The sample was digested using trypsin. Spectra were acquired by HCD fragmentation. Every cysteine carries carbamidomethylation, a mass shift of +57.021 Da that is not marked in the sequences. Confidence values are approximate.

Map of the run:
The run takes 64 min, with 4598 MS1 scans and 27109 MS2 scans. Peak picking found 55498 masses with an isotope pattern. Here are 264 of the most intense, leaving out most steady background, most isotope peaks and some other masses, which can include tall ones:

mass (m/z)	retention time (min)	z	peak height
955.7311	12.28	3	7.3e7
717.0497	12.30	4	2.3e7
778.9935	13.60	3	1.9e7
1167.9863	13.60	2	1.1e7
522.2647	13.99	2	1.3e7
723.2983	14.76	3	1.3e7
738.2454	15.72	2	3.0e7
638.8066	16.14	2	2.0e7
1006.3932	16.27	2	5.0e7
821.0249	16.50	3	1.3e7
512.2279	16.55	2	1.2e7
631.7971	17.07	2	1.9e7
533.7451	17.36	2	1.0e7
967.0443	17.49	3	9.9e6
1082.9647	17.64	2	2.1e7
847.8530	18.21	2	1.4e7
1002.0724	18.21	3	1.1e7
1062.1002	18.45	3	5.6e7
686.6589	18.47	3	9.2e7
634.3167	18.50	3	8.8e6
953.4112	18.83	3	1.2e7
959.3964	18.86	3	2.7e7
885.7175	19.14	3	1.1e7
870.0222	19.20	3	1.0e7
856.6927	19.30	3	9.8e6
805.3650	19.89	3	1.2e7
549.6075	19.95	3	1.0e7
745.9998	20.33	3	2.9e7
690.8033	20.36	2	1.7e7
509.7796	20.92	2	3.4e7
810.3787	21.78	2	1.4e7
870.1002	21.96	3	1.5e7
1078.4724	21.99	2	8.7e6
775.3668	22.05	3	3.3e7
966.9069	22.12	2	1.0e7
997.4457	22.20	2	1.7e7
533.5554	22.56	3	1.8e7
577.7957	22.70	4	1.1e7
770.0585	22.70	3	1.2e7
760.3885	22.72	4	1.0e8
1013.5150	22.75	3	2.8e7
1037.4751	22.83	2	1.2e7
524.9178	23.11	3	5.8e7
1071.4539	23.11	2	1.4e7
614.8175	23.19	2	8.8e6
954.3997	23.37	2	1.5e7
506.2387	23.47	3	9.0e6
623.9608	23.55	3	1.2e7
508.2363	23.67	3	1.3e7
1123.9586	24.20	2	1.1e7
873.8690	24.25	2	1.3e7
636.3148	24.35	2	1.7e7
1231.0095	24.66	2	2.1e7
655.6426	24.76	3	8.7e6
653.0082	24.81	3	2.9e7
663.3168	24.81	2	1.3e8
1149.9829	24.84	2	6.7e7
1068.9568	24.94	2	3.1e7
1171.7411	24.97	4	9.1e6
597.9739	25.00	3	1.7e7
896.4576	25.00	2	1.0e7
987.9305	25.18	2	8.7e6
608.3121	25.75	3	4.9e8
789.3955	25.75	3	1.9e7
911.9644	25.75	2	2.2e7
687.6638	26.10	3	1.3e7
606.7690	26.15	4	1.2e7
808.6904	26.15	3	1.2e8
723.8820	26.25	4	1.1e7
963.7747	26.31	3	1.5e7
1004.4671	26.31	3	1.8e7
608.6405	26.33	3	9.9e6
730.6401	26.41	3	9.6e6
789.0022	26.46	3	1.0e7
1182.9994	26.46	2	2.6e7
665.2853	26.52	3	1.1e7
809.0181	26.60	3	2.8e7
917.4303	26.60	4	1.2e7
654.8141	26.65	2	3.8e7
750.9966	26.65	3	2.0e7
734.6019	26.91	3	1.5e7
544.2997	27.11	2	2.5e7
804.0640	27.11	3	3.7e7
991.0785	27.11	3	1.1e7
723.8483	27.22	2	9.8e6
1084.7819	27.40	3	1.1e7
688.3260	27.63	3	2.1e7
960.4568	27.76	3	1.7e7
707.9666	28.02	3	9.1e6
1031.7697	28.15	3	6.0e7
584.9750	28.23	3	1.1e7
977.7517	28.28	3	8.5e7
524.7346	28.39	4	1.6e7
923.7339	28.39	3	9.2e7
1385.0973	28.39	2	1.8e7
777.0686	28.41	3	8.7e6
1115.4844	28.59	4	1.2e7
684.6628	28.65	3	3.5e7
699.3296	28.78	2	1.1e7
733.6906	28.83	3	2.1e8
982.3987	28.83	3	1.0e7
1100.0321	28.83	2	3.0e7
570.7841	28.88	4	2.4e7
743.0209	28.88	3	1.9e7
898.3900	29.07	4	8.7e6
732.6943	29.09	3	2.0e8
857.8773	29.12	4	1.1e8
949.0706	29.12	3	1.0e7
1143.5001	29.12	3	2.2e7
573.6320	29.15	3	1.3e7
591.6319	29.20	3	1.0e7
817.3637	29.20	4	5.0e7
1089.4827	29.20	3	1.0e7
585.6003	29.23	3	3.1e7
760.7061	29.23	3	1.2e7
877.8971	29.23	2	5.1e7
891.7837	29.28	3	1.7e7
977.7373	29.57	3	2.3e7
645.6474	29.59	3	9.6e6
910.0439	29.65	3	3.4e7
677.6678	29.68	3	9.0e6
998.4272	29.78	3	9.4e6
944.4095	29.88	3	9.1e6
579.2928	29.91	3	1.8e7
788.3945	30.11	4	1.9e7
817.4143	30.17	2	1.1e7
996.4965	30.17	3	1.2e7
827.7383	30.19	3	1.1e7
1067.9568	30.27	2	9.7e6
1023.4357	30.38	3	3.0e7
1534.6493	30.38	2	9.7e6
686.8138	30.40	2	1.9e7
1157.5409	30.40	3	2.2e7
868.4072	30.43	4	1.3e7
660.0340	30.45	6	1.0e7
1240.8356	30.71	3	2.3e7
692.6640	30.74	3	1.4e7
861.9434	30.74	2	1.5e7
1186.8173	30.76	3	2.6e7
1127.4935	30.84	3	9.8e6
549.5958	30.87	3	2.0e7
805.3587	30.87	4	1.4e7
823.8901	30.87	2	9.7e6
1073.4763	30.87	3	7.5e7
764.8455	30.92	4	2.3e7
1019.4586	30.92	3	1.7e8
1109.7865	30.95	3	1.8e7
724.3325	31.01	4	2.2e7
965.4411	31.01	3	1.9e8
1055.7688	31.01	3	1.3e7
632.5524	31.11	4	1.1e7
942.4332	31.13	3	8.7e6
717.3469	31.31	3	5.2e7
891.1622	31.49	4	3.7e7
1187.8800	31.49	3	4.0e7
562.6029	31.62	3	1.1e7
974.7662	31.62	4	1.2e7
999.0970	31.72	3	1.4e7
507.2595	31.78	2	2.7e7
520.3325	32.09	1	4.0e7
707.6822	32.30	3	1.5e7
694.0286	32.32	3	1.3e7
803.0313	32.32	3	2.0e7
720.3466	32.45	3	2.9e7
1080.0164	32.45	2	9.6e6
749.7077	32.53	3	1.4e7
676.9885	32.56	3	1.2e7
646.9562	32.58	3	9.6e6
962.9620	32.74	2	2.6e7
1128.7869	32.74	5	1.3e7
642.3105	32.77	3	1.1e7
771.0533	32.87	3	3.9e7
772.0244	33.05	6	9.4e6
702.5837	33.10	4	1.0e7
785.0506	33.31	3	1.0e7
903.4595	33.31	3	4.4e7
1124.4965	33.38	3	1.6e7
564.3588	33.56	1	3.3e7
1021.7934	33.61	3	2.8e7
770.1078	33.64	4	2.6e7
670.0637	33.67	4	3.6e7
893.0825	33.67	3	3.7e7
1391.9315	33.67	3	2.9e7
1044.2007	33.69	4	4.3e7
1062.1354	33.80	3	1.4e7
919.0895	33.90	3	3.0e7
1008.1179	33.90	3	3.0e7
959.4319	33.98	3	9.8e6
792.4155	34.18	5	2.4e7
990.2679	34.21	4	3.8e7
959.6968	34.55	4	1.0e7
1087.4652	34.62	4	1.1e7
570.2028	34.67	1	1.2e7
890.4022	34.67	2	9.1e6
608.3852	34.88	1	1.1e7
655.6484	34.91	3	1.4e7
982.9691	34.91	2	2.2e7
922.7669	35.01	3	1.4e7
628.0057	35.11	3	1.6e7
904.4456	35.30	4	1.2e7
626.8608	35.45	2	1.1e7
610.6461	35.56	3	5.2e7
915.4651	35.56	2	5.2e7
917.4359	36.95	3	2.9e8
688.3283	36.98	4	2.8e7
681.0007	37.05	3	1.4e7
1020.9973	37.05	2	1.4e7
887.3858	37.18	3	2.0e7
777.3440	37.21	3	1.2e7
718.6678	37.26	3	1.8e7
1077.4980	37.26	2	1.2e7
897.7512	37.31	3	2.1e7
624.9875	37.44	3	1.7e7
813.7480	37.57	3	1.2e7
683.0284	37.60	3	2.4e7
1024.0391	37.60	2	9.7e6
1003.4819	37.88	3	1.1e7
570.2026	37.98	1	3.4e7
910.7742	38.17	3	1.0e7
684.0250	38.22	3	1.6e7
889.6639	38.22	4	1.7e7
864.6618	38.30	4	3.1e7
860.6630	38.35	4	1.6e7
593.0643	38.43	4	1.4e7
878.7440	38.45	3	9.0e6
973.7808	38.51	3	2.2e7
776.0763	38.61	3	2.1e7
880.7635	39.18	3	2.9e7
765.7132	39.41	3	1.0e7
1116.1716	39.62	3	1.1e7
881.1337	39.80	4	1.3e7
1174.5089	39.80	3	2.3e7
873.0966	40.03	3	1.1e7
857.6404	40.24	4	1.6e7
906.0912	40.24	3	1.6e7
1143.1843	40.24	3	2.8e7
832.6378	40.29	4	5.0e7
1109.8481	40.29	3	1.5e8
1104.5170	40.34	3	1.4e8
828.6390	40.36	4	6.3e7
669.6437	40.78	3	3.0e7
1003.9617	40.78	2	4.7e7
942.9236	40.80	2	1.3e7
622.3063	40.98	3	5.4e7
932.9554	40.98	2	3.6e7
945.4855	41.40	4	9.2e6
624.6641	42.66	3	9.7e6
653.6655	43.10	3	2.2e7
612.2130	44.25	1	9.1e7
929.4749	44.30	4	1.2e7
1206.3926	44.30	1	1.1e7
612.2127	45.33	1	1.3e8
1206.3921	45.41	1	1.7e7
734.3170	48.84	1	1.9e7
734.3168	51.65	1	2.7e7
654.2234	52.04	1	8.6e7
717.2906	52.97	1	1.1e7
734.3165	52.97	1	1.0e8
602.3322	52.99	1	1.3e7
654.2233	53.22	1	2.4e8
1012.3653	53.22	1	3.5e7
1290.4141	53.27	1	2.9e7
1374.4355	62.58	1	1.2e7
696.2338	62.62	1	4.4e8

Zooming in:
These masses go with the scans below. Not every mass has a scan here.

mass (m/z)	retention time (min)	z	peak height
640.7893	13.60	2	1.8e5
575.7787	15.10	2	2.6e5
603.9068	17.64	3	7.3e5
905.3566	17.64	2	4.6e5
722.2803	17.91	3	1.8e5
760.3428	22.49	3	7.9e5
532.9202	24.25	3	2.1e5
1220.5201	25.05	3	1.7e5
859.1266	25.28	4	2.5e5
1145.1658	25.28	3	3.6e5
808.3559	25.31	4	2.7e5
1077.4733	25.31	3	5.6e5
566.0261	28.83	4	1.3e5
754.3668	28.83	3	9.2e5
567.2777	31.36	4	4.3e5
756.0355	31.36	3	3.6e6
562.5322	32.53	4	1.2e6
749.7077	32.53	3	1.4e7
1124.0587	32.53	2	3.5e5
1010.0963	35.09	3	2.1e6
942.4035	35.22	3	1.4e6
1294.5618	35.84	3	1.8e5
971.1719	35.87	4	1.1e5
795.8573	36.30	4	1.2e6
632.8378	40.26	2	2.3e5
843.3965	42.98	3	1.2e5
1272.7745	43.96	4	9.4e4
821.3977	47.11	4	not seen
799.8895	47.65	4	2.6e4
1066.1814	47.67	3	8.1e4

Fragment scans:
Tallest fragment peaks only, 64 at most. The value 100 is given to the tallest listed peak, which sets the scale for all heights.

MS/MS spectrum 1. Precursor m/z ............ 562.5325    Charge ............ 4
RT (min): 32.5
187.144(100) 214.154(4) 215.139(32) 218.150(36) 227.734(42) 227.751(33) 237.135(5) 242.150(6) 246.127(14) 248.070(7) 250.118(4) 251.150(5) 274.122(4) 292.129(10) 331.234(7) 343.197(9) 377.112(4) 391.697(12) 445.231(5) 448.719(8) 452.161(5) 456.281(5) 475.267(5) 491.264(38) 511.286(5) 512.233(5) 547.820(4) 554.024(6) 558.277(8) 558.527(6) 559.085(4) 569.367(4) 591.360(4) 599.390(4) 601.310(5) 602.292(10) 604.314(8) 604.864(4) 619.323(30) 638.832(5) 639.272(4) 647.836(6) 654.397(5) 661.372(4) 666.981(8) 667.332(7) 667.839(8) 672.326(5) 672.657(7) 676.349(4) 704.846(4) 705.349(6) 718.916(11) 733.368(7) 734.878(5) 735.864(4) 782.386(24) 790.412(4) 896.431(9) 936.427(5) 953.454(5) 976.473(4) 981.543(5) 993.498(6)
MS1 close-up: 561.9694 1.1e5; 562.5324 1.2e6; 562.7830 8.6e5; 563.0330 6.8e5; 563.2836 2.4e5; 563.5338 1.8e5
Proposed sequence: TLQIIHVSEADSGNYQCIAK (prob. 99%)
Matched peaks: 218.150 (y2); 331.234 (y3); 491.264 (y4); 619.323 (y5); 782.386 (y6); 391.697 (y6(2+)); 896.431 (y7); 448.719 (y7(2+)); 953.454 (y8); 215.139 (b2); 343.197 (b3); 456.281 (b4); 569.367 (b5); 511.286 (b9(2+)); 604.314 (b11(2+)); 647.836 (b12(2+)); 676.349 (b13(2+)); 733.368 (b14(2+)); 602.292 (y5-NH3); 936.427 (y8-NH3); 512.233 (y9-NH3(2+)); 638.832 (b12-H2O(2+)); 667.839 (b13-NH3(2+)); 187.144 (a2); 558.277 (precursor-NH3(4+)); 214.154 (internal LQ-CO); 237.135 (internal HV); 242.150 (internal LQ); 246.127 (internal CI-CO); 251.150 (internal IH); 274.122 (internal CI); 292.129 (internal YQ); 452.161 (internal YQC); 558.527 (precursor-NH3(4+) M+1)

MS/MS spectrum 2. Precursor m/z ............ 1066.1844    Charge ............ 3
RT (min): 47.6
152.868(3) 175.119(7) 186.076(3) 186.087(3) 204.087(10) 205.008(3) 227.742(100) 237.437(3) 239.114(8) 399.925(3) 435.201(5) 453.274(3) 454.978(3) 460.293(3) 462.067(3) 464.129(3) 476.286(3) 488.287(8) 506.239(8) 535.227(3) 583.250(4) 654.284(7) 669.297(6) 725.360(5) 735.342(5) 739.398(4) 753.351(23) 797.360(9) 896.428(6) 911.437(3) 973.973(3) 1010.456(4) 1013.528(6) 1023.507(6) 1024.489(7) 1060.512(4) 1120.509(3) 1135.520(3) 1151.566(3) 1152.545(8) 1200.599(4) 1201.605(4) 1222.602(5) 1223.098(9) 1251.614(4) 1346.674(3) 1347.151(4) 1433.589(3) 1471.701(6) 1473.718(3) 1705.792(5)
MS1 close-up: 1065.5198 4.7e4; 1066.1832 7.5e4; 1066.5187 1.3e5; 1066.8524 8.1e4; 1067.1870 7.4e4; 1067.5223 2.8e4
Proposed sequence: THTQDAVPLTLGQEFSGYVQQVQYAMER (prob. 99%)
Matched peaks: 175.119 (y1); 435.201 (y3); 506.239 (y4); 669.297 (y5); 797.360 (y6); 896.428 (y7); 1024.489 (y8); 1152.545 (y9); 1251.614 (y10); 1471.701 (y12); 1705.792 (y14); 1010.456 (y17(2+)); 1222.602 (y21(2+)); 239.114 (b2); 583.250 (b5); 654.284 (b6); 753.351 (b7); 1200.599 (b22(2+)); 1135.520 (y9-NH3); 735.342 (b7-H2O); 725.360 (a7); 1060.512 (precursor-NH3(3+)); 1223.098 (y21(2+) M+1)

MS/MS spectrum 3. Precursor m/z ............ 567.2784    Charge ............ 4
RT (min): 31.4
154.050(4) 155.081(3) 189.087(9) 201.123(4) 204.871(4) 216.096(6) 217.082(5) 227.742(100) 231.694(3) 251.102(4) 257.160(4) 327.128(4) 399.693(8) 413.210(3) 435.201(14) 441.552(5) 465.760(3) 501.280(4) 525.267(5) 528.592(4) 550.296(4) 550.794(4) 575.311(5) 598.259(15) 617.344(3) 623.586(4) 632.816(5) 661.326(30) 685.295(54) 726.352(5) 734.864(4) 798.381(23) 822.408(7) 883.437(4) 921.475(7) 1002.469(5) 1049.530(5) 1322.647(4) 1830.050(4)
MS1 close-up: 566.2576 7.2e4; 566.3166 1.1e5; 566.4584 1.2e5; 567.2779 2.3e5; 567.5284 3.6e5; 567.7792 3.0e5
Proposed sequence: SEQLQHVVQSQGFISYCQK (prob. 99%)
Matched peaks: 435.201 (y3); 598.259 (y4); 685.295 (y5); 798.381 (y6); 399.693 (y6(2+)); 1002.469 (y8); 217.082 (b2); 822.408 (b7); 921.475 (b8); 1049.530 (b9); 525.267 (b9(2+)); 632.816 (b11(2+)); 661.326 (b12(2+)); 734.864 (b13(2+)); 257.160 (y2-H2O); 327.128 (b3-H2O); 726.352 (b13-NH3(2+)); 189.087 (a2); 201.123 (internal IS); 216.096 (internal QS); 251.102 (internal SY)

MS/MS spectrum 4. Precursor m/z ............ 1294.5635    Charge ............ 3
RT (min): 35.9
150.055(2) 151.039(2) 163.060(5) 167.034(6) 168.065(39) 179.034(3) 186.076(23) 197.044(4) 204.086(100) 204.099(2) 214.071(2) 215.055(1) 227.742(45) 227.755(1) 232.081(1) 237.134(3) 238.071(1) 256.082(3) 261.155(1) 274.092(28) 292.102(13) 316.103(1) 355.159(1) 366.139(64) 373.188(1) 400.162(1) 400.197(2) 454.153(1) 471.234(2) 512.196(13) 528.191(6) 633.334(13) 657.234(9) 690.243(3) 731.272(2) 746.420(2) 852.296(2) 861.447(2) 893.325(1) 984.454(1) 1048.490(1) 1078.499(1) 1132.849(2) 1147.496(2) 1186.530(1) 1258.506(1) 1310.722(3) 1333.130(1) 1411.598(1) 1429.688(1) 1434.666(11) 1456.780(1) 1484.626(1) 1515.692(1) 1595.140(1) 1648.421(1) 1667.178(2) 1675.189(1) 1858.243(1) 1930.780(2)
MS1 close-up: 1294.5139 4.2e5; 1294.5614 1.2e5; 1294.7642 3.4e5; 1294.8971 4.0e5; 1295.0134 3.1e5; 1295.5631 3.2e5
Proposed sequence: VHYAYQTNASTYEYIDIPFQNK with an N-glycan of about 1216 Da, composition not settled (prob. 90%)
Matched peaks: 261.155 (y2); 633.334 (y5); 746.420 (y6); 861.447 (y7); 1429.688 (y11); 237.134 (b2); 400.197 (b3); 471.234 (b4); 1048.490 (b9); 168.065 (ox HexNAc-2H2O); 186.076 (ox HexNAc-H2O); 204.086 (ox HexNAc); 366.139 (ox HexHexNAc); 528.191 (ox Hex2HexNAc); 1078.499 (Y3(3+)); 1186.530 (Y5(3+)); 1333.130 (Y0(2+)); 1434.666 (Y1(2+)); 373.188 (internal PFQ)

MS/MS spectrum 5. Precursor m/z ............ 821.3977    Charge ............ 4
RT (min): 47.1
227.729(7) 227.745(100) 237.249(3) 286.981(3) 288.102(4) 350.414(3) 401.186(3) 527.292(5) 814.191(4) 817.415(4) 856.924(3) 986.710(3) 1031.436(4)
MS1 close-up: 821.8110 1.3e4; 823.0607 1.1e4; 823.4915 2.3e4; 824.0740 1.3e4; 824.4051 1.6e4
Proposed sequence: [Acetyl]-MNLASQSGEAGAGQLLFANFNQDNTSLAVGSK (prob. 60%); else something unlisted (prob. 40%)
Matched peaks: 856.924 (y16(2+)); 288.102 (b2); 401.186 (b3); 1031.436 (b10)

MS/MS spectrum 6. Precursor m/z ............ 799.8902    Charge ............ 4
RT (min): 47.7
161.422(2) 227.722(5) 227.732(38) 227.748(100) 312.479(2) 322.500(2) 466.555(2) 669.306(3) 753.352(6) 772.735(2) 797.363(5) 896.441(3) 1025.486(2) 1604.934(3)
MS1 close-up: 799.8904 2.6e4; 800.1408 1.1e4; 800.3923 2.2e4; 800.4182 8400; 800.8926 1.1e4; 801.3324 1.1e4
The same neutral mass as scan 2, at another charge and at about the same time. Shared peaks include scan 2's b7, y5, y6 and y7.
Proposed sequence: THTQDAVPLTLGQEFSGYVQQVQYAMER (prob. 60%); else something unlisted (prob. 40%)
Matched peaks: 669.306 (y5); 797.363 (y6); 896.441 (y7); 753.352 (b7)

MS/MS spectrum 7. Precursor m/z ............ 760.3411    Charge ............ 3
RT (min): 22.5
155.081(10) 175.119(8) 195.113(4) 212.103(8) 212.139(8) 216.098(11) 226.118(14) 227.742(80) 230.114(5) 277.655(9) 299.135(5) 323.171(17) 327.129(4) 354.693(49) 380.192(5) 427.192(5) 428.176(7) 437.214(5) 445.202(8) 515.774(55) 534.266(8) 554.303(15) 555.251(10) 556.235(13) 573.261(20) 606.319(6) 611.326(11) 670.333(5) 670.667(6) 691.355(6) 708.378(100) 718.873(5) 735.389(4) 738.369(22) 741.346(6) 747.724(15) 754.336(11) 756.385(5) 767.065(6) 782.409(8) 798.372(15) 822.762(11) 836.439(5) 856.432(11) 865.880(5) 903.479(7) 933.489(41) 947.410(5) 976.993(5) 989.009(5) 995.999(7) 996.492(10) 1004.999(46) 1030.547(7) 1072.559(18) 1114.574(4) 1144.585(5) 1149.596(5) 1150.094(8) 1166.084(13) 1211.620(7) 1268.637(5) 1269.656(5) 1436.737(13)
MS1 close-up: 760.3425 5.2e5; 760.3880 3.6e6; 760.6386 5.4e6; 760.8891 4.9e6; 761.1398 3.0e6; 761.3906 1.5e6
Proposed sequence: QSGLYDGQTHQTVTNCAQDR (prob. 60%); else something unlisted (prob. 40%)
Matched peaks: 175.119 (y1); 865.880 (y15(2+)); 947.410 (y16(2+)); 216.098 (b2); 754.336 (precursor-H2O(3+))
Probably co-isolated: QTSQQPAGPPAQQRPPPQGGPPQPGPGPQR (4+), giving 230.114 (b2); 445.202 (b4); 554.303 (y5); 573.261 (b5); 611.326 (y6); 708.378 (y7); 798.372 (b8); 836.439 (y8); 933.489 (y9); 1030.547 (y10); 1144.585 (y12)

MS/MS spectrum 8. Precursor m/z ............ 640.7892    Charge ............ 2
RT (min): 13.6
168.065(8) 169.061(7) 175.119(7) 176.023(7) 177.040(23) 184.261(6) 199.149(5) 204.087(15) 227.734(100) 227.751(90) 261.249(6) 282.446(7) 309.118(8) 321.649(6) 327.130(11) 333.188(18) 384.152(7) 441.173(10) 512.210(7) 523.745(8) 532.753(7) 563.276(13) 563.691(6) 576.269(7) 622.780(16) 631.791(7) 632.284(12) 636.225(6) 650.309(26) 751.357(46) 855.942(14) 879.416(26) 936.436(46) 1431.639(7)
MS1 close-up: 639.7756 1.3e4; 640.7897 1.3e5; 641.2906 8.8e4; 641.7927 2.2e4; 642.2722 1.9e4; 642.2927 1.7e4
Proposed sequence: ESQGGATSTEGTR (prob. 99%)
Matched peaks: 175.119 (y1); 333.188 (y3); 563.276 (y5); 650.309 (y6); 751.357 (y7); 879.416 (y9); 936.436 (y10); 532.753 (y11(2+)); 576.269 (y12(2+)); 523.745 (y11-H2O(2+)); 327.130 (b3-H2O); 384.152 (b4-H2O); 441.173 (b5-H2O); 512.210 (b6-H2O); 631.791 (precursor-H2O(2+))

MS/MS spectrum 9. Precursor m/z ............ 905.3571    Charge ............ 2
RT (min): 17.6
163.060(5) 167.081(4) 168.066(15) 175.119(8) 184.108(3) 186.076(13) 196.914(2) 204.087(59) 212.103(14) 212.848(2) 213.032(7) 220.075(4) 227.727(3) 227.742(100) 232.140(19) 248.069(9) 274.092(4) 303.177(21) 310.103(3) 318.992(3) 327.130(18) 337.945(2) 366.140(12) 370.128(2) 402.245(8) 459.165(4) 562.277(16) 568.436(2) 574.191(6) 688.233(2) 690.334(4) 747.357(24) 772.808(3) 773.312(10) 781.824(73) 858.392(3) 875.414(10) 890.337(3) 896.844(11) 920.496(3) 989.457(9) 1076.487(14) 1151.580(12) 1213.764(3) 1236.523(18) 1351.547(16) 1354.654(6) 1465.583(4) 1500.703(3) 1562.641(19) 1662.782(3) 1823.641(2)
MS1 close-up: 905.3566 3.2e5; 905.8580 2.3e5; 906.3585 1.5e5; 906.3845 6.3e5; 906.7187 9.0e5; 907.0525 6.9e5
Proposed sequence: SCPNDCSNQGQCVAGR (prob. 99%)
Matched peaks: 175.119 (y1); 232.140 (y2); 303.177 (y3); 402.245 (y4); 562.277 (y5); 690.334 (y6); 747.357 (y7); 875.414 (y8); 989.457 (y9); 1076.487 (y10); 1236.523 (y11); 1351.547 (y12); 1465.583 (y13); 1562.641 (y14); 781.824 (y14(2+)); 248.069 (b2); 459.165 (b4); 574.191 (b5); 858.392 (y8-NH3); 773.312 (y14-NH3(2+)); 220.075 (a2); 896.844 (precursor-NH3(2+)); 184.108 (internal PN-CO); 212.103 (internal PN); 327.130 (internal PND); 688.233 (internal PNDCSN)

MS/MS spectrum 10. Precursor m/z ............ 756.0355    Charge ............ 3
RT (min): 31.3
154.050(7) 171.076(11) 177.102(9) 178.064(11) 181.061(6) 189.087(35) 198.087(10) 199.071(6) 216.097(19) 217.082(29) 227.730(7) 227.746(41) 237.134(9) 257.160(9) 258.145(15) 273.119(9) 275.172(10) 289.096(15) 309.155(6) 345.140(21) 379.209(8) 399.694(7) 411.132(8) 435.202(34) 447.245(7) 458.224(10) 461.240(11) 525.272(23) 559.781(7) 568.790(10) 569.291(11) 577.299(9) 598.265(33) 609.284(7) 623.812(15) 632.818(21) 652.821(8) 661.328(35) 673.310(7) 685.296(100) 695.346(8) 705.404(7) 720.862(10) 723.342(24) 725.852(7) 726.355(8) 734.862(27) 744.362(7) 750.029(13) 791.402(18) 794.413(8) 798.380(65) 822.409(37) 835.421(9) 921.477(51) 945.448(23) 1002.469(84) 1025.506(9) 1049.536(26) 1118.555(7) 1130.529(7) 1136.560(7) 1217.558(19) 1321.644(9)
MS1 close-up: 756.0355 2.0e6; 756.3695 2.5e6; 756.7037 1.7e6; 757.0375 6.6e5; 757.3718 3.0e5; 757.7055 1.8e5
The same neutral mass as scan 3, at another charge and at about the same time. Recurring here: that scan's b12(2+), b13(2+), y3, y4, y5, y6, y6(2+) and y8.
Proposed sequence: SEQLQHVVQSQGFISYCQK (prob. 99%)
Matched peaks: 275.172 (y2); 435.202 (y3); 598.265 (y4); 685.296 (y5); 798.380 (y6); 399.694 (y6(2+)); 945.448 (y7); 1002.469 (y8); 1130.529 (y9); 1217.558 (y10); 609.284 (y10(2+)); 673.310 (y11(2+)); 1025.506 (y17(2+)); 217.082 (b2); 345.140 (b3); 458.224 (b4); 723.342 (b6); 822.409 (b7); 921.477 (b8); 461.240 (b8(2+)); 1049.536 (b9); 525.272 (b9(2+)); 1136.560 (b10); 568.790 (b10(2+)); 632.818 (b11(2+)); 1321.644 (b12); 661.328 (b12(2+)); 734.862 (b13(2+)); 791.402 (b14(2+)); 257.160 (y2-H2O); 258.145 (y2-NH3); 199.071 (b2-H2O); 1118.555 (b10-H2O); 559.781 (b10-H2O(2+)); 623.812 (b11-H2O(2+)); 652.821 (b12-NH3(2+)); 725.852 (b13-H2O(2+)); 726.355 (b13-NH3(2+)); 189.087 (a2); 695.346 (a6); 794.413 (a7); 750.029 (precursor-H2O(3+)); 198.087 (internal QS-H2O); 216.097 (internal QS); 237.134 (internal HV); 273.119 (internal SQG); 289.096 (internal CQ); 379.209 (internal LQH); 411.132 (internal SYC); 569.291 (b10(2+) M+1)

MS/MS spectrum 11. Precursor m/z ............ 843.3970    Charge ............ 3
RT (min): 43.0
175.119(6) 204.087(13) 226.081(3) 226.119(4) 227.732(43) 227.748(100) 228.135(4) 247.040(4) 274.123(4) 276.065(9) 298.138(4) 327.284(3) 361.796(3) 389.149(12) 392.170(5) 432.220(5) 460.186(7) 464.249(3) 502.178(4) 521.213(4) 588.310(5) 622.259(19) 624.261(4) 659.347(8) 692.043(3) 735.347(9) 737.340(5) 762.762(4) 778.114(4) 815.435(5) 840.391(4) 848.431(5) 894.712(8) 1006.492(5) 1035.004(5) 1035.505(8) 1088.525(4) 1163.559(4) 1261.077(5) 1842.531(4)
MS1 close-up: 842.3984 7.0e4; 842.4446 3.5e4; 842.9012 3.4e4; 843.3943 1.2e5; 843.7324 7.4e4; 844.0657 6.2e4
Proposed sequence: DCLAPSTLCSFLSSSSGVAGVGAER (prob. 90%)
Matched peaks: 175.119 (y1); 432.220 (y4); 588.310 (y6); 659.347 (y7); 815.435 (y9); 1163.559 (y13); 1035.004 (y21(2+)); 276.065 (b2); 389.149 (b3); 460.186 (b4); 840.391 (b8-H2O); 1035.505 (y21(2+) M+1)
Probably co-isolated: AGLPCQDLEFVQFHPTGIYGAGCLITEGCR (4+), giving 392.170 (y3); 521.213 (y4); 622.259 (y5); 735.347 (y6); 848.431 (y7)

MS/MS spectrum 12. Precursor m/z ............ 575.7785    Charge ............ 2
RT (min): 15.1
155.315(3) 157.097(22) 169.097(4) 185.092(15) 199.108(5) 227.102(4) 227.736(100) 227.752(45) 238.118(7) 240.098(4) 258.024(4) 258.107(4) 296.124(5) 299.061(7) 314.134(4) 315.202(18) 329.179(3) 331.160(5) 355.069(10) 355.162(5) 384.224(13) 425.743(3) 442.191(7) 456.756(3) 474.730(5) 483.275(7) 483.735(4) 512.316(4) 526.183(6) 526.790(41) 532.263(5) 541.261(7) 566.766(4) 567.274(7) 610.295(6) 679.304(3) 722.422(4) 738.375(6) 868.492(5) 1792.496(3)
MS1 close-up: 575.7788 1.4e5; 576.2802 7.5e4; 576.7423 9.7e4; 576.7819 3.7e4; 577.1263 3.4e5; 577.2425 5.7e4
Proposed sequence: SPEQVKS[Phospho]PAK (prob. 99%)
Matched peaks: 315.202 (y3); 610.295 (y5); 483.735 (y8(2+)); 532.263 (y9(2+)); 185.092 (b2); 314.134 (b3); 442.191 (b4); 541.261 (b5); 384.224 (y4-H3PO4); 512.316 (y5-H3PO4); 868.492 (y8-H3PO4); 474.730 (y8-H2O(2+)); 483.275 (y9-H3PO4(2+)); 296.124 (b3-H2O); 738.375 (b7-H3PO4); 157.097 (a2); 526.790 (precursor-H3PO4(2+)); 566.766 (precursor-H2O(2+)); 169.097 (internal PA); 199.108 (internal PE-CO); 227.102 (internal PE); 240.098 (internal EQ-H2O); 258.107 (internal EQ); 355.162 (internal PEQ)

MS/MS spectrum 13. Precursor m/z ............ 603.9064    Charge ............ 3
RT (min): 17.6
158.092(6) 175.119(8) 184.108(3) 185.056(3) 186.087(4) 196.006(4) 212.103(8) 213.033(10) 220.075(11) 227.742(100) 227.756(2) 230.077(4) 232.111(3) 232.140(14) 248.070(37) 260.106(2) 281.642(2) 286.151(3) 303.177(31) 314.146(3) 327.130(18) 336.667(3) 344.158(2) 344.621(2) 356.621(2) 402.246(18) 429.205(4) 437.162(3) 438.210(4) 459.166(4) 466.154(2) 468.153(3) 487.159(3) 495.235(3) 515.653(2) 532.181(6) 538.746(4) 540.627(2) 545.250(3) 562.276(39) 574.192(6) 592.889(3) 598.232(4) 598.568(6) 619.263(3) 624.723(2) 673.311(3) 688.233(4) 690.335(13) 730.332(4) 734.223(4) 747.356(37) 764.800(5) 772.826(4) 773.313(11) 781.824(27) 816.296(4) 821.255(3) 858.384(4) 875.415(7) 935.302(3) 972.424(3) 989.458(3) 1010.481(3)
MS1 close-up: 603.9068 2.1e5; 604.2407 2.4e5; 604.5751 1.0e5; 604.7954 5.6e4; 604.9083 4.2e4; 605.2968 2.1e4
Same neutral mass as scan 9, in a different charge state and at about the same time. The peaks in common include scan 9's y3, y4, y5, y6, y7, y8, y9 and y14(2+).
Proposed sequence: SCPNDCSNQGQCVAGR (prob. 99%)
Matched peaks: 175.119 (y1); 232.140 (y2); 303.177 (y3); 402.246 (y4); 562.276 (y5); 281.642 (y5(2+)); 690.335 (y6); 747.356 (y7); 875.415 (y8); 438.210 (y8(2+)); 989.458 (y9); 495.235 (y9(2+)); 538.746 (y10(2+)); 781.824 (y14(2+)); 248.070 (b2); 459.166 (b4); 574.192 (b5); 734.223 (b6); 821.255 (b7); 935.302 (b8); 158.092 (y1-NH3); 286.151 (y3-NH3); 545.250 (y5-NH3); 673.311 (y6-NH3); 730.332 (y7-NH3); 858.384 (y8-NH3); 972.424 (y9-NH3); 772.826 (y14-H2O(2+)); 773.313 (y14-NH3(2+)); 220.075 (a2); 598.232 (precursor-NH3(3+)); 184.108 (internal PN-CO); 186.087 (internal QG); 212.103 (internal PN); 230.077 (internal ND); 232.111 (internal CV-CO); 260.106 (internal CV); 314.146 (internal QGQ); 327.130 (internal PND); 487.159 (internal CPND); 688.233 (internal PNDCSN); 598.568 (precursor-NH3(3+) M+1)

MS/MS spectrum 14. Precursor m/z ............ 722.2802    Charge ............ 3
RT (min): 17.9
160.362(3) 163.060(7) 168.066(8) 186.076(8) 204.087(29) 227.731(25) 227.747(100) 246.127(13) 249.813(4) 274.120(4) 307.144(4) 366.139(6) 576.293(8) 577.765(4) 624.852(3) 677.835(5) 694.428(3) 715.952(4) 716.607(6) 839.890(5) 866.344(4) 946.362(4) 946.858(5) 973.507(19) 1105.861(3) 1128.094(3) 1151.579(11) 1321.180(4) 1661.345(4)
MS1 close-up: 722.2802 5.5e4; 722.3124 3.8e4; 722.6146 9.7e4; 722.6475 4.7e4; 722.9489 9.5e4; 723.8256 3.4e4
Proposed sequence: CLCNAGHEEQNGECQACK (prob. 60%); else something unlisted (prob. 40%)
Matched peaks: 307.144 (y2); 866.344 (y15(2+)); 946.362 (y16(2+)); 274.120 (b2); 246.127 (a2); 716.607 (precursor-NH3(3+)); 946.858 (y16(2+) M+1)

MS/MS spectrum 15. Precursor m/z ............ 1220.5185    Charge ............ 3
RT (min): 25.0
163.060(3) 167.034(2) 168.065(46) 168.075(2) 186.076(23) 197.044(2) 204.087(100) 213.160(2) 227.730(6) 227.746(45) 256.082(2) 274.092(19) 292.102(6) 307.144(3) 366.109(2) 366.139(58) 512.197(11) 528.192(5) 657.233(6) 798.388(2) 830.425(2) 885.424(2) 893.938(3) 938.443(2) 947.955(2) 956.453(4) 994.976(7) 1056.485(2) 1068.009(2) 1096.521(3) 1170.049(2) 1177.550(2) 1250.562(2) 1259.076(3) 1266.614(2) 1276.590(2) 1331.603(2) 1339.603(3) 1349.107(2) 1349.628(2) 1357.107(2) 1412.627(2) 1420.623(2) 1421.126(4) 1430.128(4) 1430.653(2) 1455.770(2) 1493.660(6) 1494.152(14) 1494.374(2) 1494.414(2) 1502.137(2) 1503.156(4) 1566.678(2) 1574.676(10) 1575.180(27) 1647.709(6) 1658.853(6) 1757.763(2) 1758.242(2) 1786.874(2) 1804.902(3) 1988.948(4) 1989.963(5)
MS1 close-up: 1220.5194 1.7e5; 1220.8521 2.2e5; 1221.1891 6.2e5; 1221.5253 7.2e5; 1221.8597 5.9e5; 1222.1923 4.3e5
Proposed sequence: LNQASFHSAPNVNVCK carrying about 1874 Da of N-glycan of unsettled composition (prob. 90%)
Matched peaks: 307.144 (y2); 830.425 (y7); 798.388 (b7); 885.424 (b8); 956.453 (b9); 1266.614 (b12); 938.443 (b9-H2O); 168.065 (ox HexNAc-2H2O); 186.076 (ox HexNAc-H2O); 204.087 (ox HexNAc); 366.139 (ox HexHexNAc); 512.197 (ox HexHexNAcFuc); 528.192 (ox Hex2HexNAc); 994.976 (Y1(2+)); 1068.009 (Y1+Fuc(2+)); 1096.521 (Y2(2+)); 1177.550 (Y3(2+)); 1339.603 (Y5(2+)); 1988.948 (Y1); 1989.963 (Y1 M+1)

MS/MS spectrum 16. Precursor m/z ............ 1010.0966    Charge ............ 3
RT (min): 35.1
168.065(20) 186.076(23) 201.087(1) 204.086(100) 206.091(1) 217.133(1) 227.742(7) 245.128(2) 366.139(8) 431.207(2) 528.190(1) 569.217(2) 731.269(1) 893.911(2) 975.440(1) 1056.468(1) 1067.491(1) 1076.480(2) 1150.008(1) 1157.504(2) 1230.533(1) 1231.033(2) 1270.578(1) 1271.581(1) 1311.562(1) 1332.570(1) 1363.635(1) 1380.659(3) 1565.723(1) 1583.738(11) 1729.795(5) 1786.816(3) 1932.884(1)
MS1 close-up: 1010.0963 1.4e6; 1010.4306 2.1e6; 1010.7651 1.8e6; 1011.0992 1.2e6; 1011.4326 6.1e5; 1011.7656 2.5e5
Proposed sequence: EALPFWMN[Glycan:HexNAc5Hex3Fuc1]STGK (prob. 90%)
Matched peaks: 1067.491 (y9); 201.087 (b2); 1076.480 (b9); 168.065 (ox HexNAc-2H2O); 186.076 (ox HexNAc-H2O); 204.086 (ox HexNAc); 366.139 (ox HexHexNAc); 528.190 (ox Hex2HexNAc); 893.911 (Y2(2+)); 1380.659 (Y0); 1583.738 (Y1); 1729.795 (Y1+Fuc); 1786.816 (Y2); 1932.884 (Y2+Fuc); 217.133 (internal PF-CO); 245.128 (internal PF); 431.207 (internal PFW)

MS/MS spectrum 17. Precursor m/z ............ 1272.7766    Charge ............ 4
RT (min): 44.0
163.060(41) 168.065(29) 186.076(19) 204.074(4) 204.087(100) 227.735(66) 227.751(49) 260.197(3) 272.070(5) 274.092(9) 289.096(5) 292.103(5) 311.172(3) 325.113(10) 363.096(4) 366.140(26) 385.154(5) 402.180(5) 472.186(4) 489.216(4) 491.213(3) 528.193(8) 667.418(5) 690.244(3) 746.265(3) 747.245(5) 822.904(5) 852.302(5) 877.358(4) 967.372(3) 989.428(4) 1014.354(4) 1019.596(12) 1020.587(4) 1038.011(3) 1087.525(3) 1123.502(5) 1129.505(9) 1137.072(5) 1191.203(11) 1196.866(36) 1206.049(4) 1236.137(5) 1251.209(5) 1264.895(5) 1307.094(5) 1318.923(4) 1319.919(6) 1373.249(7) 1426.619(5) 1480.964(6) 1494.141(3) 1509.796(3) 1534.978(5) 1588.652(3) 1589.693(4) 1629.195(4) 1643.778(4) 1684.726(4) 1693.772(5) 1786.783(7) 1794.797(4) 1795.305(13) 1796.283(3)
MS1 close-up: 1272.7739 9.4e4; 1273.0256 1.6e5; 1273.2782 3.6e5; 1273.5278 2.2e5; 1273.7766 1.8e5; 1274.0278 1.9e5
Proposed sequence: QCLSCDLVENCTYVSASFSHNMDFFLLK with an N-glycan of about 1703 Da, composition not settled (prob. 90%)
Matched peaks: 260.197 (y2); 667.418 (y5); 1643.778 (y14); 1629.195 (y27(2+)); 289.096 (b2); 402.180 (b3); 489.216 (b4); 877.358 (b7); 272.070 (b2-NH3); 385.154 (b3-NH3); 472.186 (b4-NH3); 746.265 (b6-H2O); 747.245 (b6-NH3); 168.065 (ox HexNAc-2H2O); 186.076 (ox HexNAc-H2O); 204.087 (ox HexNAc); 366.140 (ox HexHexNAc); 528.193 (ox Hex2HexNAc); 1196.866 (Y1(3+)); 1426.619 (Y5(3+)); 1794.797 (Y1(2+)); 363.096 (internal SCD); 1795.305 (Y1(2+) M+1)

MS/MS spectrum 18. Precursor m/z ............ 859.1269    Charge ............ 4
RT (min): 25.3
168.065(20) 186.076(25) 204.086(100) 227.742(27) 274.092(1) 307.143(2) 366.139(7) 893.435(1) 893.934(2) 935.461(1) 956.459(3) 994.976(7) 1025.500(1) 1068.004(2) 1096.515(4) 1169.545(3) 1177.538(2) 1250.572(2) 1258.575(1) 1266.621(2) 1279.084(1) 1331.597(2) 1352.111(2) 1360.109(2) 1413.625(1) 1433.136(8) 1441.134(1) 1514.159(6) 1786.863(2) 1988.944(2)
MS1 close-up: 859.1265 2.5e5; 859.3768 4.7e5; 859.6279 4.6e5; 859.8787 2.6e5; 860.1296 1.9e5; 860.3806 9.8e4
Proposed sequence: LNQASFHSAPNVN[Glycan:HexNAc5Hex3Fuc1]VCK (prob. 90%)
Matched peaks: 307.143 (y2); 956.459 (b9); 1266.621 (b12); 168.065 (ox HexNAc-2H2O); 186.076 (ox HexNAc-H2O); 204.086 (ox HexNAc); 366.139 (ox HexHexNAc); 893.435 (Y0(2+)); 994.976 (Y1(2+)); 1068.004 (Y1+Fuc(2+)); 1096.515 (Y2(2+)); 1169.545 (Y2+Fuc(2+)); 1177.538 (Y3(2+)); 1258.575 (Y4(2+)); 1988.944 (Y1); 893.934 (Y0(2+) M+1)

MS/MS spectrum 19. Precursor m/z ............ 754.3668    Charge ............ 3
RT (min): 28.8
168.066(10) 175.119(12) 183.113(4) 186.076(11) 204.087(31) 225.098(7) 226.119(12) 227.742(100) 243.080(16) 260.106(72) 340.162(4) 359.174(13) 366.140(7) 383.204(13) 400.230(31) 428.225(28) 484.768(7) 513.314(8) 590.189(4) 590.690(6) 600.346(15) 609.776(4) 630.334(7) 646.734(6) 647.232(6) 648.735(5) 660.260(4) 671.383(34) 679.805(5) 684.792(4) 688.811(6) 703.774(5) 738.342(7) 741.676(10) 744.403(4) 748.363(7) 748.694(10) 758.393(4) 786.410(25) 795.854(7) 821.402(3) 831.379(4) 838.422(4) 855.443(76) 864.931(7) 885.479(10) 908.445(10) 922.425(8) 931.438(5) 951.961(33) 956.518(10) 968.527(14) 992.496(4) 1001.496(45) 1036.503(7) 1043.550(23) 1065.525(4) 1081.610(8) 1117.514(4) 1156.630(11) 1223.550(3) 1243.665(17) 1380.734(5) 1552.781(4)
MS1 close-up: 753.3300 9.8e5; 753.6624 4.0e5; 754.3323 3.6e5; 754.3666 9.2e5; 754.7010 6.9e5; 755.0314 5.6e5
Proposed sequence: MQVSSSSSSHSLSAVDASLPQR (prob. 99%)
Matched peaks: 175.119 (y1); 400.230 (y3); 513.314 (y4); 600.346 (y5); 671.383 (y6); 786.410 (y7); 885.479 (y8); 956.518 (y9); 1043.550 (y10); 1156.630 (y11); 1243.665 (y12); 1380.734 (y13); 864.931 (y17(2+)); 908.445 (y18(2+)); 951.961 (y19(2+)); 1001.496 (y20(2+)); 1065.525 (y21(2+)); 260.106 (b2); 359.174 (b3); 609.776 (b12(2+)); 688.811 (b14(2+)); 738.342 (b15(2+)); 795.854 (b16(2+)); 831.379 (b17(2+)); 931.438 (b19(2+)); 383.204 (y3-NH3); 992.496 (y20-H2O(2+)); 243.080 (b2-NH3); 679.805 (b14-H2O(2+)); 922.425 (b19-H2O(2+)); 748.363 (precursor-H2O(3+)); 748.694 (precursor-NH3(3+)); 225.098 (internal SH); 226.119 (internal PQ)

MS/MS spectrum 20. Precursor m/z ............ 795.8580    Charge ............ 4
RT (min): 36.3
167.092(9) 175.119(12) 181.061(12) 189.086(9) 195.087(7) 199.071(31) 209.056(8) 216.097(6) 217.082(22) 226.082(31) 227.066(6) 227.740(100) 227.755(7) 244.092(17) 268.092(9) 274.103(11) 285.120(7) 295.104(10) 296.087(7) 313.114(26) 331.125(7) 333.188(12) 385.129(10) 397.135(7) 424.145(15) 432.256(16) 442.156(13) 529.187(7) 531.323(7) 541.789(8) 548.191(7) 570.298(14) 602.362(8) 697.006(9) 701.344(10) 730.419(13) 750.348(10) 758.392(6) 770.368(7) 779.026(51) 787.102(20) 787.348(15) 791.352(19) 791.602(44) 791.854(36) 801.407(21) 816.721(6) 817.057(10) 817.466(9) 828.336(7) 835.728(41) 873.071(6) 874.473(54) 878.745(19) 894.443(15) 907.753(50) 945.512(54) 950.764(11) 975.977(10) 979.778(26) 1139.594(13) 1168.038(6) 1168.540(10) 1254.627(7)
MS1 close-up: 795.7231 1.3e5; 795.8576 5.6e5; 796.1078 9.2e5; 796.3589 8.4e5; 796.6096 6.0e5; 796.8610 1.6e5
Proposed sequence: ENSESEGISCHYWSLFDGHAGSGAAVVASR (prob. 99%)
Matched peaks: 175.119 (y1); 333.188 (y3); 432.256 (y4); 531.323 (y5); 602.362 (y6); 730.419 (y8); 874.473 (y10); 945.512 (y11); 541.789 (y12(2+)); 1139.594 (y13); 570.298 (y13(2+)); 1254.627 (y14); 701.344 (y15(2+)); 801.407 (y17(2+)); 894.443 (y18(2+)); 975.977 (y19(2+)); 1168.038 (y22(2+)); 779.026 (y22(3+)); 816.721 (y23(3+)); 835.728 (y24(3+)); 878.745 (y25(3+)); 907.753 (y26(3+)); 950.764 (y27(3+)); 979.778 (y28(3+)); 244.092 (b2); 331.125 (b3); 226.082 (b2-H2O); 227.066 (b2-NH3); 313.114 (b3-H2O); 442.156 (b4-H2O); 529.187 (b5-H2O); 828.336 (b8-H2O); 216.097 (a2); 791.352 (precursor-H2O(4+)); 791.602 (precursor-NH3(4+)); 167.092 (internal GH-CO); 189.086 (internal SE-CO); 195.087 (internal GH); 199.071 (internal SE-H2O); 217.082 (internal SE); 274.103 (internal SEG); 385.129 (internal SCH); 548.191 (internal SCHY); 791.854 (precursor-NH3(4+) M+1); 817.057 (y23(3+) M+1); 1168.540 (y22(2+) M+1)

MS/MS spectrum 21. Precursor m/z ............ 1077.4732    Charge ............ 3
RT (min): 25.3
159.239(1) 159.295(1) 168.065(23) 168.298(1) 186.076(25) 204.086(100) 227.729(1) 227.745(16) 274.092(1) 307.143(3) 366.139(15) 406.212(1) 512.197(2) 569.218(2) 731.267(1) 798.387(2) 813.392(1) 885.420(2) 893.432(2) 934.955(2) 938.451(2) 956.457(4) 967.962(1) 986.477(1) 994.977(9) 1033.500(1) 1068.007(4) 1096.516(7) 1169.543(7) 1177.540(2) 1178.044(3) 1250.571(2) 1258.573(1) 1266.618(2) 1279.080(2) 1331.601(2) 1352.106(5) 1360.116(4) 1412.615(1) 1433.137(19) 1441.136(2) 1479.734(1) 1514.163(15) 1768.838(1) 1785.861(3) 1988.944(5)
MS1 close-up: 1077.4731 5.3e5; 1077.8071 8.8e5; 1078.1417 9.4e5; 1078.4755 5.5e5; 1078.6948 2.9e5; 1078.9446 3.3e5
Proposed sequence: LNQASFHSAPNVN[Glycan:HexNAc4Hex3Fuc1]VCK (prob. 90%)
Matched peaks: 307.143 (y2); 406.212 (y3); 798.387 (b7); 885.420 (b8); 956.457 (b9); 1266.618 (b12); 1479.734 (b14); 813.392 (y7-NH3); 938.451 (b9-H2O); 168.065 (ox HexNAc-2H2O); 186.076 (ox HexNAc-H2O); 204.086 (ox HexNAc); 366.139 (ox HexHexNAc); 512.197 (ox HexHexNAcFuc); 893.432 (Y0(2+)); 994.977 (Y1(2+)); 1068.007 (Y1+Fuc(2+)); 1096.516 (Y2(2+)); 1169.543 (Y2+Fuc(2+)); 1177.540 (Y3(2+)); 1258.573 (Y4(2+)); 1785.861 (Y0); 1988.944 (Y1); 1178.044 (Y3(2+) M+1)

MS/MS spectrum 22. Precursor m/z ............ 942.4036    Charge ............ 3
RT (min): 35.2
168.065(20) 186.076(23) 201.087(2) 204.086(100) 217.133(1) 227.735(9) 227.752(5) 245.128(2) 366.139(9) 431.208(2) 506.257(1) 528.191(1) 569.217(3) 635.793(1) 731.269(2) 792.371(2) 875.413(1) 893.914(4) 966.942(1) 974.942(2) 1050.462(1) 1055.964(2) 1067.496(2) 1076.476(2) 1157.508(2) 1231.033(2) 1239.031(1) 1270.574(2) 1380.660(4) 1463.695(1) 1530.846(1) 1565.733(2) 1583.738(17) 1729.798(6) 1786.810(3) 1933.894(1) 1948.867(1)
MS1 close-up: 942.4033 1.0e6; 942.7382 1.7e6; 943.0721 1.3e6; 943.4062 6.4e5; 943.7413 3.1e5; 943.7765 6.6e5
Proposed sequence: EALPFWMN[Glycan:HexNAc4Hex3Fuc1]STGK (prob. 90%)
Matched peaks: 506.257 (y5); 1067.496 (y9); 201.087 (b2); 875.413 (b7); 1076.476 (b9); 1050.462 (y9-NH3); 168.065 (ox HexNAc-2H2O); 186.076 (ox HexNAc-H2O); 204.086 (ox HexNAc); 366.139 (ox HexHexNAc); 528.191 (ox Hex2HexNAc); 792.371 (Y1(2+)); 893.914 (Y2(2+)); 966.942 (Y2+Fuc(2+)); 974.942 (Y3(2+)); 1055.964 (Y4(2+)); 1380.660 (Y0); 1583.738 (Y1); 1729.798 (Y1+Fuc); 1786.810 (Y2); 1948.867 (Y3); 217.133 (internal PF-CO); 245.128 (internal PF); 431.208 (internal PFW)

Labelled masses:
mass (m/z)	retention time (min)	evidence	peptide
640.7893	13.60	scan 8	ESQGGATSTEGTR
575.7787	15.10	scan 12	SPEQVKS[Phospho]PAK
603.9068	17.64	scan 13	SCPNDCSNQGQCVAGR
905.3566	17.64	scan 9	SCPNDCSNQGQCVAGR
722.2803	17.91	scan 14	CLCNAGHEEQNGECQACK (uncertain)
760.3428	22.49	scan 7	QSGLYDGQTHQTVTNCAQDR (uncertain)
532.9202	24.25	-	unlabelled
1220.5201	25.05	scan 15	LNQASFHSAPNVNVCK carrying about 1874 Da of N-glycan of unsettled composition
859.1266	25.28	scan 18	LNQASFHSAPNVN[Glycan:HexNAc5Hex3Fuc1]VCK
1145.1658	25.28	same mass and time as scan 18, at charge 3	LNQASFHSAPNVN[Glycan:HexNAc5Hex3Fuc1]VCK
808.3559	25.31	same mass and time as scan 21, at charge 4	LNQASFHSAPNVN[Glycan:HexNAc4Hex3Fuc1]VCK
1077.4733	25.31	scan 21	LNQASFHSAPNVN[Glycan:HexNAc4Hex3Fuc1]VCK
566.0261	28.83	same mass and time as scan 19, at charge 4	MQVSSSSSSHSLSAVDASLPQR
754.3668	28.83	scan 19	MQVSSSSSSHSLSAVDASLPQR
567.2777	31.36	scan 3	SEQLQHVVQSQGFISYCQK
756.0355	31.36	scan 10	SEQLQHVVQSQGFISYCQK
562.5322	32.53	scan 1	TLQIIHVSEADSGNYQCIAK
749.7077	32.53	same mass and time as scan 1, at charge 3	TLQIIHVSEADSGNYQCIAK
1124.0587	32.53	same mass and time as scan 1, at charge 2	TLQIIHVSEADSGNYQCIAK
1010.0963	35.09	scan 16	EALPFWMN[Glycan:HexNAc5Hex3Fuc1]STGK
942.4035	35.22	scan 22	EALPFWMN[Glycan:HexNAc4Hex3Fuc1]STGK
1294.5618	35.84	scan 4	VHYAYQTNASTYEYIDIPFQNK plus an N-glycan near 1216 Da; its composition is open
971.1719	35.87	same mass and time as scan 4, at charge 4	VHYAYQTNASTYEYIDIPFQNK, glycosylated (about 1216 Da of glycan, composition uncertain)
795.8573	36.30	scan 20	ENSESEGISCHYWSLFDGHAGSGAAVVASR
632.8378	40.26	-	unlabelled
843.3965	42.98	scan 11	DCLAPSTLCSFLSSSSGVAGVGAER
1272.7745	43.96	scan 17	QCLSCDLVENCTYVSASFSHNMDFFLLK, glycosylated (about 1703 Da of glycan, composition uncertain)
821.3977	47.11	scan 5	[Acetyl]-MNLASQSGEAGAGQLLFANFNQDNTSLAVGSK (uncertain)
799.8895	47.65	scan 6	THTQDAVPLTLGQEFSGYVQQVQYAMER (uncertain)
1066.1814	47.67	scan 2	THTQDAVPLTLGQEFSGYVQQVQYAMER